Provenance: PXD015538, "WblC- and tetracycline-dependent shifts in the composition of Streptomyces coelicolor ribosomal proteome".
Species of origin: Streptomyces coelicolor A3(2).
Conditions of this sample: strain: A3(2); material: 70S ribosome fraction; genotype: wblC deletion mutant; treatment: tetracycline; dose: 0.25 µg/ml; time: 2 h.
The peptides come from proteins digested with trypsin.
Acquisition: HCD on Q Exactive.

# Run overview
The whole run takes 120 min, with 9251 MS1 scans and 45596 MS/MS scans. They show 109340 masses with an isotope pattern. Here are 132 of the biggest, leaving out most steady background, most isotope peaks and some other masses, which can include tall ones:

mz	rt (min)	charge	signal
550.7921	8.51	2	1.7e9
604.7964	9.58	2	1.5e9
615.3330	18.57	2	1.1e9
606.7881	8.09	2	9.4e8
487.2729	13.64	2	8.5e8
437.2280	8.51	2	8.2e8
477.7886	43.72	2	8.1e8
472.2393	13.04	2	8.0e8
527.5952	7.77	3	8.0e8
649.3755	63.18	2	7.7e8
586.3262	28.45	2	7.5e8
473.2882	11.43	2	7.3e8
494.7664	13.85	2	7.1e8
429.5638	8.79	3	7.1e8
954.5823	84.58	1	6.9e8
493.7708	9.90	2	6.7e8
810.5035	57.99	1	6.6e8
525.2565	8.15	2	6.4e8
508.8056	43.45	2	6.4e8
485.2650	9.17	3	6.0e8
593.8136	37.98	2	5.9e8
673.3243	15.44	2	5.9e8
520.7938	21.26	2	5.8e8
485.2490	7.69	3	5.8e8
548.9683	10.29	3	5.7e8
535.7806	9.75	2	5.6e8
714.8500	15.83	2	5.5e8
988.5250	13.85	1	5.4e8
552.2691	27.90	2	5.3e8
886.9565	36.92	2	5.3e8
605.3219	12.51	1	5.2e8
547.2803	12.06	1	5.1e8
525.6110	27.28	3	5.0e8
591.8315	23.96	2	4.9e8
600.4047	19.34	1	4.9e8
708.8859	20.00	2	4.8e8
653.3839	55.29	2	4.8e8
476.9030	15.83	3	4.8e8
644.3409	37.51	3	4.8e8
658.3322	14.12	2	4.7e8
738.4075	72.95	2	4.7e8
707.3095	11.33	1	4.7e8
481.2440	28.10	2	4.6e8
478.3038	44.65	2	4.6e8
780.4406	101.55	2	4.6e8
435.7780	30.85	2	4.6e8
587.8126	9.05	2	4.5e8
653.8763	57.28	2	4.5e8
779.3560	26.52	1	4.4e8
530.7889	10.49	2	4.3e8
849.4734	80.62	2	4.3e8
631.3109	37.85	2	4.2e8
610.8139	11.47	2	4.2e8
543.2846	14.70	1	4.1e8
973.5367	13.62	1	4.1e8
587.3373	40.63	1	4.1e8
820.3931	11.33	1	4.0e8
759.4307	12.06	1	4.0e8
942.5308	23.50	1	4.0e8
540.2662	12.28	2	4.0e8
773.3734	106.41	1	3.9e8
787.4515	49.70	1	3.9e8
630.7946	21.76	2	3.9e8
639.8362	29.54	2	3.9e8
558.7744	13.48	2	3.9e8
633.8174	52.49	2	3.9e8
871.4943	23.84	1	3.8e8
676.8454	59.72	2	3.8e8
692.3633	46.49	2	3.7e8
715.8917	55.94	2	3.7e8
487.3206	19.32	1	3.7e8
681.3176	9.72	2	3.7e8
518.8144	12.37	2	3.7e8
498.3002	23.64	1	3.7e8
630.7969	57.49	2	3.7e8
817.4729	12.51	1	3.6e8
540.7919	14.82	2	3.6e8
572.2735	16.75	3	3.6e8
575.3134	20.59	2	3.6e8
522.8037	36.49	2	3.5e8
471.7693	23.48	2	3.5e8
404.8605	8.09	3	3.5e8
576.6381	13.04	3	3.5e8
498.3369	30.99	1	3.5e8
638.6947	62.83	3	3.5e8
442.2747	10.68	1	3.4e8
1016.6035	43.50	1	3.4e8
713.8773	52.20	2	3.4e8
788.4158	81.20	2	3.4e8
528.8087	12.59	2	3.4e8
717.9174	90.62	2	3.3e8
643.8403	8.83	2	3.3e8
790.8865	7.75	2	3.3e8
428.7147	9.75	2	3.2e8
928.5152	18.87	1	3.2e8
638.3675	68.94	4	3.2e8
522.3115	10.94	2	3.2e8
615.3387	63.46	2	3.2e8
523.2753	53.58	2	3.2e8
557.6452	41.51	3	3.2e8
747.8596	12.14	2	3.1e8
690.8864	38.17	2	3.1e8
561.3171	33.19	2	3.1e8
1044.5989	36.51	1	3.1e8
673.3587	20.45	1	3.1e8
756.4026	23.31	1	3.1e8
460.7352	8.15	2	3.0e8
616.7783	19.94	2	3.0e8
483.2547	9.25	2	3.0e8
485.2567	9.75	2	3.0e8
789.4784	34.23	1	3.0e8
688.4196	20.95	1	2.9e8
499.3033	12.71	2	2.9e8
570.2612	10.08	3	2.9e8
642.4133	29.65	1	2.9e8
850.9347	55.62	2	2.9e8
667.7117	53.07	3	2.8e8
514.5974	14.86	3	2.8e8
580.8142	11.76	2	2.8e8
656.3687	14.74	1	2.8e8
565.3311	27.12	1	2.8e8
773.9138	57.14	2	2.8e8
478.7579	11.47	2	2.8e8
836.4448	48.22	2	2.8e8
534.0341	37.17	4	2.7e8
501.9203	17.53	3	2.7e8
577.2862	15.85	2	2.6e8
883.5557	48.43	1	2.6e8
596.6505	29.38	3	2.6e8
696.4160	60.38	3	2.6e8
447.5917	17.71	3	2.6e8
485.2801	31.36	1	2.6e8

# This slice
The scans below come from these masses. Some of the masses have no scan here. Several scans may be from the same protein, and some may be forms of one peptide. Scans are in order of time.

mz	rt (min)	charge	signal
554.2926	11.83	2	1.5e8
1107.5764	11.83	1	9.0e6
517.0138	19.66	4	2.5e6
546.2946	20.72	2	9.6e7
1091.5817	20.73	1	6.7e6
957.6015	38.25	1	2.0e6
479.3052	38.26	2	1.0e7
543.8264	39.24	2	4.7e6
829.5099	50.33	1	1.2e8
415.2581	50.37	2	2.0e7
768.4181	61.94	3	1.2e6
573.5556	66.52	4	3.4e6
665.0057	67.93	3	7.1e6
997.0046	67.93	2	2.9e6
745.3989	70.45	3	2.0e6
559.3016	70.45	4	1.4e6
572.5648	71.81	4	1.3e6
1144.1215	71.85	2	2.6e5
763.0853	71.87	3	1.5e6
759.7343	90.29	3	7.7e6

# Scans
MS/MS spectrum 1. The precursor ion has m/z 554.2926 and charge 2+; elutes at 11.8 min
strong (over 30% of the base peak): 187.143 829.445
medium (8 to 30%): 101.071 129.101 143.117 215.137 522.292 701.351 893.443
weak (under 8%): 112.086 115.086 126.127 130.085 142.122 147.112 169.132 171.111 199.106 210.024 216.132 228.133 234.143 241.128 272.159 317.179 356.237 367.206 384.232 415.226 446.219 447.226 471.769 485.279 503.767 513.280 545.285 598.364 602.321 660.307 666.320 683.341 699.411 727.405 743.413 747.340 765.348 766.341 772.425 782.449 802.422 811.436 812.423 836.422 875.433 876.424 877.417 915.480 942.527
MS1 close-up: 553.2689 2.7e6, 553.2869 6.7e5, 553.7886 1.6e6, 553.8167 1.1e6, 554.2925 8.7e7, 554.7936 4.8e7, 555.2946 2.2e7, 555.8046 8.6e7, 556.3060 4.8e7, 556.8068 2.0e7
Plausible peptides: {"TLGGIREM(+15.99)SK": 0.99}
Marked peaks:
| m/z | ion |
|---|---|
| 147.112 | y1 +K |
| 234.143 | y2 +S |
| 666.320 | y5 +REM(+15.99) |
| 836.422 | y7 +GI |
| 893.443 | y8 +G |
| 447.226 | y8++ |
| 503.767 | y9++ +L |
| 215.137 | b2 +TL |
| 272.159 | b3 +G |
| 598.364 | b6 +GIR |
| 727.405 | b7 +E |
| 129.101 | y1-H2O |
| 130.085 | y1-NH3 |
| 216.132 | y2-H2O |
| 317.179 | y3-CH4SO |
| 446.219 | y4-CH4SO |
| 602.321 | y5-CH4SO |
| 772.425 | y7-CH4SO |
| 829.445 | y8-CH4SO |
| 875.433 | y8-H2O |
| 876.424 | y8-NH3 |
| 415.226 | y8-CH4SO++ |
| 942.527 | y9-CH4SO |
| 471.769 | y9-CH4SO++ |
| 187.143 | a2 |
| 699.411 | a7 |
| 522.292 | p-CH4SO++ |
| 545.285 | p-H2O++ |
| 143.117 | LG-CO internal |
| 171.111 | LG internal |
| 228.133 | LGG internal |
| 384.232 | GGIR internal |
| 112.086 | R-NH3 immonium |

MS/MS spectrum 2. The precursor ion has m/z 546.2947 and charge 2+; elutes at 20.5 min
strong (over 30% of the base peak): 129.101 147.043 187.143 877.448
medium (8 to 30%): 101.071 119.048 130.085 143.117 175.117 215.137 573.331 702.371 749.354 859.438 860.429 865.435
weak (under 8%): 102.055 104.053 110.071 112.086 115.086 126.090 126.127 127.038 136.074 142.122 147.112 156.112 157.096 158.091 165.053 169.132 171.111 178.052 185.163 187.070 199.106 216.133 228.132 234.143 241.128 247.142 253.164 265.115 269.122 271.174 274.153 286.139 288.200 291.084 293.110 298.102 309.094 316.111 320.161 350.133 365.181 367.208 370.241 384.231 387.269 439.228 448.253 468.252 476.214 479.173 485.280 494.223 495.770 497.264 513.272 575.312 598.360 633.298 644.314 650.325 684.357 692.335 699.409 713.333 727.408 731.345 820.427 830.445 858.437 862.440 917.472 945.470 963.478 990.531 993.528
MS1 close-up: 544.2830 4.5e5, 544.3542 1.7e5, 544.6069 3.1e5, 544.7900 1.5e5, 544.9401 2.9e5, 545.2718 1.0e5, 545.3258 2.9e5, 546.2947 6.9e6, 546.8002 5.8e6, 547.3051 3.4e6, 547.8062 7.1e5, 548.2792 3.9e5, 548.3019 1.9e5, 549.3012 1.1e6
Relative to scan 1, the neutral mass is about 16.00 Da lighter. The peaks in common include scan 1's b2, b6, b7, y1 and y2. Shifted by that mass, divided by the ion's charge: that scan's y5 to 650.325, y7 to 820.427, y8 to 877.448, y8++ to 439.228, y9++ to 495.770.
Plausible peptides: {"TLGGIREMSK": 0.99}
Marked peaks:
| m/z | ion |
|---|---|
| 147.112 | y1 +K |
| 234.143 | y2 +S |
| 365.181 | y3 +M |
| 494.223 | y4 +E |
| 650.325 | y5 +R |
| 820.427 | y7 +GI |
| 877.448 | y8 +G |
| 439.228 | y8++ |
| 990.531 | y9 +L |
| 495.770 | y9++ |
| 215.137 | b2 +TL |
| 598.360 | b6 |
| 727.408 | b7 +E |
| 858.437 | b8 +M |
| 945.470 | b9 +S |
| 129.101 | y1-H2O |
| 130.085 | y1-NH3 |
| 216.133 | y2-H2O |
| 476.214 | y4-H2O |
| 633.298 | y5-NH3 |
| 859.438 | y8-H2O |
| 860.429 | y8-NH3 |
| 187.143 | a2 |
| 699.409 | a7 |
| 830.445 | a8 |
| 228.132 | LGG internal |
| 384.231 | GGIR internal |
| 102.055 | E immonium |
| 104.053 | M immonium |
| 112.086 | R-NH3 immonium |

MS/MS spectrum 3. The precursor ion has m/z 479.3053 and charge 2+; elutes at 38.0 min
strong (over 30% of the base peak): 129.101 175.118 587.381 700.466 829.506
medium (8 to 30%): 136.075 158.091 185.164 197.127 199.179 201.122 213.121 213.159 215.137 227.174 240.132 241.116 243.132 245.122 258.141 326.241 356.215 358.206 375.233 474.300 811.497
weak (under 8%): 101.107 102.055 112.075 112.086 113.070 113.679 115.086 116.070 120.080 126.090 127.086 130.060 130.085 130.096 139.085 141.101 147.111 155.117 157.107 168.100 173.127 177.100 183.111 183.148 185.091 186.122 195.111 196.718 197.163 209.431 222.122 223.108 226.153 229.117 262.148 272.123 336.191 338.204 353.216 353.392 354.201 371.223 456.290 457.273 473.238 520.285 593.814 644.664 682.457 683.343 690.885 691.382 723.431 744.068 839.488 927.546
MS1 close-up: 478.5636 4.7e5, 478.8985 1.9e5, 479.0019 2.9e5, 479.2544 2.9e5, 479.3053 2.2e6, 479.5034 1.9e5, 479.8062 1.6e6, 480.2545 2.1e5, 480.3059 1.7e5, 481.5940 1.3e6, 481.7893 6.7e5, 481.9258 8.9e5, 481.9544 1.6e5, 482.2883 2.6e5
Plausible peptides: {"KELLVLSR": 0.99}
Marked peaks:
| m/z | ion |
|---|---|
| 175.118 | y1 +R |
| 262.148 | y2 +S |
| 375.233 | y3 +L |
| 474.300 | y4 +V |
| 587.381 | y5 +L |
| 700.466 | y6 +L |
| 829.506 | y7 +E |
| 258.141 | b2 +KE |
| 371.223 | b3 +L |
| 157.107 | y1-H2O |
| 158.091 | y1-NH3 |
| 245.122 | y2-NH3 |
| 358.206 | y3-NH3 |
| 456.290 | y4-H2O |
| 457.273 | y4-NH3 |
| 682.457 | y6-H2O |
| 811.497 | y7-H2O |
| 240.132 | b2-H2O |
| 241.116 | b2-NH3 |
| 353.216 | b3-H2O |
| 354.201 | b3-NH3 |
| 101.107 | a1 |
| 173.127 | LS-CO internal |
| 183.111 | LS-H2O internal |
| 185.164 | LV-CO internal |
| 199.179 | LL-CO internal |
| 201.122 | LS internal |
| 213.159 | LV internal |
| 215.137 | EL-CO internal |
| 227.174 | LL internal |
| 243.132 | EL internal |
| 326.241 | LLV internal |
| 338.204 | ELL-H2O internal |
| 356.215 | ELL internal |
| 102.055 | E immonium |
| 112.086 | R-NH3 immonium |

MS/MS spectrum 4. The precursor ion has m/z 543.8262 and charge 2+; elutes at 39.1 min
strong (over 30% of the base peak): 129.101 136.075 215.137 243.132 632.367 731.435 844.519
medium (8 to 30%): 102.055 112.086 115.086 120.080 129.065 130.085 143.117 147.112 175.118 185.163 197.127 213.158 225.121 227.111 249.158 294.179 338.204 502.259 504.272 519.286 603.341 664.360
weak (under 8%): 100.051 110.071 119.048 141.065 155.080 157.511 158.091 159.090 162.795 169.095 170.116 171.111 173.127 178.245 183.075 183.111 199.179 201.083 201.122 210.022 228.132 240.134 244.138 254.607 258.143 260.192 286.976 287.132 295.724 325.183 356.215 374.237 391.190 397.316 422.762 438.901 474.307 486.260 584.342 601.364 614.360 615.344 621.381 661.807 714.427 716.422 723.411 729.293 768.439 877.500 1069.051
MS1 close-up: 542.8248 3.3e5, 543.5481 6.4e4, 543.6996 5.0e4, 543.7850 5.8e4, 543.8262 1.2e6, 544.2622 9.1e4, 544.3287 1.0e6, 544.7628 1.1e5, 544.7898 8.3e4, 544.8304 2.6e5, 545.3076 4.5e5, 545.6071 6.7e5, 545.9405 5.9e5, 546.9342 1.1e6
Plausible peptides: {"ELLVLSREK": 0.98}
Marked peaks:
| m/z | ion |
|---|---|
| 147.112 | y1 +K |
| 519.286 | y4 +SRE |
| 632.367 | y5 +L |
| 731.435 | y6 +V |
| 844.519 | y7 +L |
| 422.762 | y7++ |
| 243.132 | b2 +EL |
| 356.215 | b3 +L |
| 129.101 | y1-H2O |
| 130.085 | y1-NH3 |
| 258.143 | y2-H2O |
| 502.259 | y4-NH3 |
| 614.360 | y5-H2O |
| 615.344 | y5-NH3 |
| 225.121 | b2-H2O |
| 338.204 | b3-H2O |
| 102.055 | a1 |
| 215.137 | a2 |
| 173.127 | LS-CO internal |
| 183.111 | LS-H2O internal |
| 185.163 | LV-CO internal |
| 201.122 | LS internal |
| 213.158 | LV internal |
| 244.138 | SR internal |
| 486.260 | LSRE internal |
| 112.086 | R-NH3 immonium |

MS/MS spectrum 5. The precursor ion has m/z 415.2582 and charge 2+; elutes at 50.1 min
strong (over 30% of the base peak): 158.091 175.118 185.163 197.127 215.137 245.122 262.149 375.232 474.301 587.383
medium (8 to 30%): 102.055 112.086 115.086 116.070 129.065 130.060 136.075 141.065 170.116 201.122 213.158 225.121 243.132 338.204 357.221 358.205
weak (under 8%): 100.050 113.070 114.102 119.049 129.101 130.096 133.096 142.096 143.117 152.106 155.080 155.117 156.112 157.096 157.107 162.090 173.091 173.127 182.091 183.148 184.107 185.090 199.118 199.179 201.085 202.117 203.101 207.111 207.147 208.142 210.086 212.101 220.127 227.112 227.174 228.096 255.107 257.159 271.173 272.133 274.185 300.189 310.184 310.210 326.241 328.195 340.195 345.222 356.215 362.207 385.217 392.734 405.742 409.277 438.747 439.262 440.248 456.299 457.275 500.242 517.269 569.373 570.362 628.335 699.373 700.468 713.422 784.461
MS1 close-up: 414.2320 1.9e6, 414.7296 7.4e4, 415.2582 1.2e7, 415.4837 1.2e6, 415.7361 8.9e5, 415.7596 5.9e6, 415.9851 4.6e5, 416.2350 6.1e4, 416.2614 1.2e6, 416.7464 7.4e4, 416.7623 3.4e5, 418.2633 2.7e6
Against scan 3, this peptide measures about 128.09 Da lighter. Shared peaks include scan 3's y1, y2, y3, y4, y5 and y6. Shifted by that mass: that scan's b3 to 243.132 (b2 here).
Plausible peptides: {"ELLVLSR": 0.99}
Marked peaks:
| m/z | ion |
|---|---|
| 175.118 | y1 +R |
| 262.149 | y2 +S |
| 375.232 | y3 +L |
| 474.301 | y4 +V |
| 587.383 | y5 +L |
| 700.468 | y6 +L |
| 243.132 | b2 +EL |
| 356.215 | b3 +L |
| 157.107 | y1-H2O |
| 158.091 | y1-NH3 |
| 245.122 | y2-NH3 |
| 357.221 | y3-H2O |
| 358.205 | y3-NH3 |
| 457.275 | y4-NH3 |
| 569.373 | y5-H2O |
| 225.121 | b2-H2O |
| 338.204 | b3-H2O |
| 102.055 | a1 |
| 215.137 | a2 |
| 173.127 | LS-CO internal |
| 185.163 | LV-CO internal |
| 199.179 | LL-CO internal |
| 201.122 | LS internal |
| 213.158 | LV internal |
| 227.174 | LL internal |
| 300.189 | VLS internal |
| 326.241 | LLV internal |
| 112.086 | R-NH3 immonium |
Apparently also in the isolation window: IDRDKLYAPLEAVR/4 at m/z 415.48, with y2 274.185, y3 345.222, b3 385.217, b4 500.242, b5 628.335

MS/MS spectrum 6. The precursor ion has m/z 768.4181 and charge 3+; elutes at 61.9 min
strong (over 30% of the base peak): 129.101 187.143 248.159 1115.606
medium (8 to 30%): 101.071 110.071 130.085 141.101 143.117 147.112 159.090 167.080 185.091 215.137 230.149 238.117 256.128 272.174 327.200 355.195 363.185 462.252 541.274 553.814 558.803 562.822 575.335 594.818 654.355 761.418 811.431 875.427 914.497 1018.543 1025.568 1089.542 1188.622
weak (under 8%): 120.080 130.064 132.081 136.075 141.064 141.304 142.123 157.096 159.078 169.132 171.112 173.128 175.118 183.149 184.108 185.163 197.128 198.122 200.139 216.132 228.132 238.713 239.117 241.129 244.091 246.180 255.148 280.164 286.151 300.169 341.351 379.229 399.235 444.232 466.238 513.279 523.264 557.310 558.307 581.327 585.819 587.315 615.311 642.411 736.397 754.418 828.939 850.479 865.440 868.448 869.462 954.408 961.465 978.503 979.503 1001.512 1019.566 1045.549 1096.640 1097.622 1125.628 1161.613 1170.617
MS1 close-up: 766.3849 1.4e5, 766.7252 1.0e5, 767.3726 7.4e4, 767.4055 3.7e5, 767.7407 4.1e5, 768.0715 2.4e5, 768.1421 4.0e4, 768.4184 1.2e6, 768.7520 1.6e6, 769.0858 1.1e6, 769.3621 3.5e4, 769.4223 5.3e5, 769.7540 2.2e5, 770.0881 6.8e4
Plausible peptides: {"TLGGIREM(+15.99)SKVPSAVWIVDTK": 0.99}
Marked peaks:
| m/z | ion |
|---|---|
| 147.112 | y1 +K |
| 248.159 | y2 +T |
| 363.185 | y3 +D |
| 462.252 | y4 +V |
| 575.335 | y5 +I |
| 761.418 | y6 +W |
| 1018.543 | y9 +SAV |
| 1115.606 | y10 +P |
| 558.307 | y10++ |
| 215.137 | b2 +TL |
| 961.465 | b9 |
| 1188.622 | b11 +KV |
| 594.818 | b11++ |
| 129.101 | y1-H2O |
| 130.085 | y1-NH3 |
| 230.149 | y2-H2O |
| 914.497 | y8-NH3 |
| 1001.512 | y9-NH3 |
| 979.503 | y17-NH3++ |
| 197.128 | b2-H2O |
| 355.195 | b7-H2O++ |
| 1025.568 | b10-CH4SO |
| 1170.617 | b11-H2O |
| 585.819 | b11-H2O++ |
| 187.143 | a2 |
| 143.117 | LG-CO internal |
| 157.096 | PS-CO internal |
| 167.080 | PS-H2O internal |
| 171.112 | LG internal |
| 185.091 | PS internal |
| 198.122 | SK-H2O internal |
| 216.132 | SK internal |
| 228.132 | LGG internal |
| 238.117 | PSA-H2O internal |
| 256.128 | PSA internal |
| 272.174 | WI-CO internal |
| 286.151 | RE internal |
| 300.169 | WI internal |
| 399.235 | VWI internal |
| 541.274 | PSAVW internal |
| 654.355 | PSAVWI internal |
| 159.090 | W immonium |

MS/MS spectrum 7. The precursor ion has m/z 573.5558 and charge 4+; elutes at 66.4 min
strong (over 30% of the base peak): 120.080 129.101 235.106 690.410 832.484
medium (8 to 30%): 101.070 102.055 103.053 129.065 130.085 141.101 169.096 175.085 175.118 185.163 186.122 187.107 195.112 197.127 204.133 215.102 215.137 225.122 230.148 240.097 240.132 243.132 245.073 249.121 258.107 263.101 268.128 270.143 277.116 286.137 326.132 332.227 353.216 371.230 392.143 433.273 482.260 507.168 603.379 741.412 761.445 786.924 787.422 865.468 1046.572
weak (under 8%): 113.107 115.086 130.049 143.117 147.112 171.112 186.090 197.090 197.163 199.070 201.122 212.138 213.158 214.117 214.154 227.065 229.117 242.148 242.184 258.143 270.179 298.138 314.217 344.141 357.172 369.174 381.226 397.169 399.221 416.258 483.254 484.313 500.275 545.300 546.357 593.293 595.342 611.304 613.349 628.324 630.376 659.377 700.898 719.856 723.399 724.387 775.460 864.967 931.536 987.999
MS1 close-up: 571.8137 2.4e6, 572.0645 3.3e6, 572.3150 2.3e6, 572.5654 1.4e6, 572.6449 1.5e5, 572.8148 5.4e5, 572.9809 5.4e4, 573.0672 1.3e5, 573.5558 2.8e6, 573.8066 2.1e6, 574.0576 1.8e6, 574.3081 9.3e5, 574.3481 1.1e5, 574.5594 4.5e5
Plausible peptides: {"LKELEQIDFEDVAASGLTK(+57.02)K": 0.50, "LKELEQIDFEDVAASGLTKK(+57.02)": 0.20}
Positional isomers that this scan does not fully resolve.
Marked peaks for the first candidate:
| m/z | ion |
|---|---|
| 147.112 | y1 +K |
| 332.227 | y2 +K(+57.02) |
| 433.273 | y3 +T |
| 546.357 | y4 +L |
| 603.379 | y5 +G |
| 690.410 | y6 +S |
| 761.445 | y7 +A |
| 381.226 | y7++ |
| 832.484 | y8 +A |
| 1046.572 | y10 +DV |
| 242.184 | b2 +LK |
| 371.230 | b3 +E |
| 484.313 | b4 +L |
| 613.349 | b5 +E |
| 741.412 | b6 +Q |
| 129.101 | y1-H2O |
| 130.085 | y1-NH3 |
| 314.217 | y2-H2O |
| 353.216 | b3-H2O |
| 595.342 | b5-H2O |
| 723.399 | b6-H2O |
| 724.387 | b6-NH3 |
| 240.132 | SGL-H2O internal |
| 242.148 | VAA internal |
| 258.143 | SGL internal |
| 286.137 | DVA internal |
| 326.132 | EDV-H2O internal |
| 344.141 | EDV internal |
| 357.172 | QID internal |
| 392.143 | DFE internal |
| 507.168 | DFED internal |
| 101.070 | Q immonium |
| 102.055 | E immonium |
| 120.080 | F immonium |

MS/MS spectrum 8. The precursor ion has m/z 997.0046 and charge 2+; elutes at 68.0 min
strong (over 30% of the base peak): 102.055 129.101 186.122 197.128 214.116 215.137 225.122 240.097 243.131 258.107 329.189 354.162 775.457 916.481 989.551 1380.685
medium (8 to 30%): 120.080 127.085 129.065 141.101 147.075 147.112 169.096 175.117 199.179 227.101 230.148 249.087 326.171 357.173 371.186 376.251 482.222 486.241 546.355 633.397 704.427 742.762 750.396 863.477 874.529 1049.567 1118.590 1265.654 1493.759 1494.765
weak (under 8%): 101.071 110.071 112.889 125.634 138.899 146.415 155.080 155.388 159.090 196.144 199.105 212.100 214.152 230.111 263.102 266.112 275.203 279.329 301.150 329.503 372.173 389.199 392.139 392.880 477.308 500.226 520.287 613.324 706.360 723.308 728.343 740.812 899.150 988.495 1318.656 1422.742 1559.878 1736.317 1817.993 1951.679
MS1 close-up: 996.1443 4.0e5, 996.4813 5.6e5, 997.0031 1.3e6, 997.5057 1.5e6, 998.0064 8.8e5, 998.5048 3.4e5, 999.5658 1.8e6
Plausible peptides: {"ELEQIDFEDVAASGLTKK": 0.99}
Marked peaks:
| m/z | ion |
|---|---|
| 147.112 | y1 +K |
| 275.203 | y2 +K |
| 376.251 | y3 +T |
| 546.355 | y5 +GL |
| 633.397 | y6 +S |
| 704.427 | y7 +A |
| 775.457 | y8 +A |
| 874.529 | y9 +V |
| 989.551 | y10 +D |
| 1118.590 | y11 +E |
| 1265.654 | y12 +F |
| 1380.685 | y13 +D |
| 1493.759 | y14 +I |
| 243.131 | b2 +EL |
| 372.173 | b3 +E |
| 500.226 | b4 +Q |
| 728.343 | b6 +ID |
| 129.101 | y1-H2O |
| 225.122 | b2-H2O |
| 354.162 | b3-H2O |
| 482.222 | b4-H2O |
| 102.055 | a1 |
| 215.137 | a2 |
| 988.495 | p-NH3++ |
| 212.100 | AAS-H2O internal |
| 230.111 | AAS internal |
| 230.148 | TK internal |
| 240.097 | EQ-H2O internal |
| 258.107 | EQ internal |
| 263.102 | DF internal |
| 357.173 | QID internal |
| 371.186 | LEQ internal |
| 392.139 | DFE internal |
| 101.071 | Q immonium |
| 120.080 | F immonium |
| 1494.765 | y14 iso1 |

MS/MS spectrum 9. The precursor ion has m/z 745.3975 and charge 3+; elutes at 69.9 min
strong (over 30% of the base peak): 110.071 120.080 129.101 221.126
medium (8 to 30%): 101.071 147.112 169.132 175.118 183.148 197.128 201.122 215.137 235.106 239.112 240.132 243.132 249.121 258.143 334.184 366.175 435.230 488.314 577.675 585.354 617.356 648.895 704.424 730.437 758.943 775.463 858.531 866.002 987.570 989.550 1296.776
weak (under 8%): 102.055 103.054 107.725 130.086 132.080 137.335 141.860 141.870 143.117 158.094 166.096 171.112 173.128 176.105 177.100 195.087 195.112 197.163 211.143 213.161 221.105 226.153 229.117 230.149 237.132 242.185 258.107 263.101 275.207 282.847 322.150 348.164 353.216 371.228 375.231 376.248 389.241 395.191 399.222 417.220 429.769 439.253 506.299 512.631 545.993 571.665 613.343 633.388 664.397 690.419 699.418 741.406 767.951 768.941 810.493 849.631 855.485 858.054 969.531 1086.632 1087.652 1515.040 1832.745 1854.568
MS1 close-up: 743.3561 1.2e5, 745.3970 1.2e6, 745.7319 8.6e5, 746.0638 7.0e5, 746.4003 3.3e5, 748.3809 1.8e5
Relative to scan 8, this peptide measures about 241.18 Da heavier. Recurring here: scan 8's y1, y2, y3, y6, y7, y8 and y10. Moved by the same mass: that scan's b3 to 613.343 (b5 here), b4 to 741.406 (b6 here), b6 to 969.531 (b8 here).
Plausible peptides: {"LKELEQIDFEDVAASGLTKK": 0.90}
Marked peaks:
| m/z | ion |
|---|---|
| 147.112 | y1 +K |
| 275.207 | y2 +K |
| 376.248 | y3 +T |
| 633.388 | y6 +SGL |
| 704.424 | y7 +A |
| 775.463 | y8 +A |
| 989.550 | y10 +DV |
| 242.185 | b2 +LK |
| 371.228 | b3 +E |
| 613.343 | b5 +LE |
| 741.406 | b6 +Q |
| 969.531 | b8 +ID |
| 129.101 | y1-H2O |
| 130.086 | y1-NH3 |
| 353.216 | b3-H2O |
| 585.354 | a5 |
| 101.071 | Q immonium |
| 102.055 | E immonium |
| 120.080 | F immonium |

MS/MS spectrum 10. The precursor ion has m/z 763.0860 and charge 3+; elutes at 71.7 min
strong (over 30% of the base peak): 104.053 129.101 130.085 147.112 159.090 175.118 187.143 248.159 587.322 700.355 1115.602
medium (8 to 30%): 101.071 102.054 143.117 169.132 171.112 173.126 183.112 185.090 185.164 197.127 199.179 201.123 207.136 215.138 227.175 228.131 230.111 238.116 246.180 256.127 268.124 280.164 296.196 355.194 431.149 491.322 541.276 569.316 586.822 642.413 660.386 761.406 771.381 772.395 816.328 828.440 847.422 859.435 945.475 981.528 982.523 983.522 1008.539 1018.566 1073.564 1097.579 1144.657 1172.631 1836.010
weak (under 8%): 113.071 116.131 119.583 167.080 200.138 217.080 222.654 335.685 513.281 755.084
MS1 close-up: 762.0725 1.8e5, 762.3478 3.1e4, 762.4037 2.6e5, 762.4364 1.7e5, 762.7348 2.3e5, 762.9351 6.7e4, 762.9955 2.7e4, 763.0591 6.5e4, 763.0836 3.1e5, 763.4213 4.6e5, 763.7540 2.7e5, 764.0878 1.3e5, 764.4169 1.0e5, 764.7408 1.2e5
Against scan 6, the neutral mass is about 16.00 Da lighter. Recurring here: that scan's b2, y1, y2, y6, y9 and y10. Moved by the same mass, divided by the ion's charge: scan 6's b9 to 945.475, b11 to 1172.631, b11++ to 586.822.
Plausible peptides: {"TLGGIREMSKVPSAVWIVDTK": 0.90}
Marked peaks:
| m/z | ion |
|---|---|
| 147.112 | y1 +K |
| 248.159 | y2 +T |
| 761.406 | y6 |
| 1018.566 | y9 +SAV |
| 1115.602 | y10 +P |
| 1008.539 | y18++ |
| 215.138 | b2 +TL |
| 945.475 | b9 |
| 1073.564 | b10 +K |
| 1172.631 | b11 +V |
| 586.822 | b11++ |
| 129.101 | y1-H2O |
| 130.085 | y1-NH3 |
| 1097.579 | y10-H2O |
| 772.395 | y14-NH3++ |
| 197.127 | b2-H2O |
| 355.194 | b7-H2O++ |
| 187.143 | a2 |
| 228.131 | LGG internal |
| 238.116 | PSA-H2O internal |
| 256.127 | PSA internal |
| 541.276 | PSAVW internal |
| 102.054 | E immonium |
| 104.053 | M immonium |
| 159.090 | W immonium |

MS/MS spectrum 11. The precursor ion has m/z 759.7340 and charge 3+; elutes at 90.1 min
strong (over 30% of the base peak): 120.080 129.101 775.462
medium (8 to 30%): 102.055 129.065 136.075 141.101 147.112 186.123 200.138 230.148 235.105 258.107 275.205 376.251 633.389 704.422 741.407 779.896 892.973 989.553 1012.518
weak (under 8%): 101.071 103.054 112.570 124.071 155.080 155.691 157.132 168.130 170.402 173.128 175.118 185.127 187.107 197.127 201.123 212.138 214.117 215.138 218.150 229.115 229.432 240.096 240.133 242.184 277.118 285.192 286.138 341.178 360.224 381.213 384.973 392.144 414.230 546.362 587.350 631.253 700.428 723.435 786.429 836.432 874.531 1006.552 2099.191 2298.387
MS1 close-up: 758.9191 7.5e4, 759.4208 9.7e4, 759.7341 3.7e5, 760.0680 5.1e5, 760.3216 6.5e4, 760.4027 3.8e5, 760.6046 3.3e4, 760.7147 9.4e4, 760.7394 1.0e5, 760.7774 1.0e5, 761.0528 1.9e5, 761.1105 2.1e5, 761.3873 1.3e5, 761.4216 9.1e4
Relative to scan 9, the neutral mass is about 43.01 Da heavier. The peaks in common include scan 9's y1, y2, y3, y6, y7, y8 and y10. Shifted by that mass: that scan's b2 to 285.192, b3 to 414.230, b8 to 1012.518.
Plausible peptides: {"(+43.01)-LKELEQIDFEDVAASGLTKK": 0.75}
Marked peaks:
| m/z | ion |
|---|---|
| 147.112 | y1 +K |
| 275.205 | y2 +K |
| 376.251 | y3 +T |
| 546.362 | y5 +GL |
| 633.389 | y6 +S |
| 704.422 | y7 +A |
| 775.462 | y8 +A |
| 874.531 | y9 +V |
| 989.553 | y10 +D |
| 285.192 | b2 +(+43.01)-LK |
| 414.230 | b3 +E |
| 1012.518 | b8 |
| 129.101 | a1 |
| 197.127 | LT-H2O internal |
| 201.123 | ID-CO internal |
| 212.138 | TK-H2O internal |
| 215.138 | LT internal |
| 229.115 | ID internal |
| 230.148 | TK internal |
| 240.096 | EQ-H2O internal |
| 258.107 | EQ internal |
| 277.118 | FE internal |
| 286.138 | DVA internal |
| 392.144 | DFE internal |
| 101.071 | Q immonium |
| 102.055 | E immonium |
| 120.080 | F immonium |

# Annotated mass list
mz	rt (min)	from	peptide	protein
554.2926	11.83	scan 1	TLGGIREM(+15.99)SK	rpsB
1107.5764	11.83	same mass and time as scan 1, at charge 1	TLGGIREM(+15.99)SK	rpsB
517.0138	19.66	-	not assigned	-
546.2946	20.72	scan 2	TLGGIREMSK	rpsB
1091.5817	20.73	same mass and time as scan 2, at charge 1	TLGGIREMSK	rpsB
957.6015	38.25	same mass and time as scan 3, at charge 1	KELLVLSR	rpsB
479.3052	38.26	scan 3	KELLVLSR	rpsB
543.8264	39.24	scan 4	ELLVLSREK	rpsB
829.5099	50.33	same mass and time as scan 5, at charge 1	ELLVLSR	rpsB
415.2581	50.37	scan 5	ELLVLSR	rpsB
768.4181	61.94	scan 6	TLGGIREM(+15.99)SKVPSAVWIVDTK	rpsB
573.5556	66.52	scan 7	LKELEQIDFEDVAASGLTK(+57.02)K (uncertain)	rpsB, if the peptide is right
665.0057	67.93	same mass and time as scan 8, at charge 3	ELEQIDFEDVAASGLTKK	rpsB
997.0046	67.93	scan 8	ELEQIDFEDVAASGLTKK	rpsB
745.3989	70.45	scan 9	LKELEQIDFEDVAASGLTKK	rpsB
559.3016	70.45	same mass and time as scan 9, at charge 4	LKELEQIDFEDVAASGLTKK	rpsB
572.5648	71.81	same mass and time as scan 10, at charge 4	TLGGIREMSKVPSAVWIVDTK	rpsB
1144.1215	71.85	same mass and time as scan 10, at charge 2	TLGGIREMSKVPSAVWIVDTK	rpsB
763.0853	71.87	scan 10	TLGGIREMSKVPSAVWIVDTK	rpsB
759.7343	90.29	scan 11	(+43.01)-LKELEQIDFEDVAASGLTKK (uncertain)	rpsB, if the peptide is right

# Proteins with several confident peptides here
- Scans 1, 2, 3, 4, 5, 6, 8, 9 and 10: 7 peptides of Small ribosomal subunit protein uS2 (rpsB, O31212). These scans cover residues 114-142 and 148-168 of its 310 residues. Scans 7 and 11 may belong here too.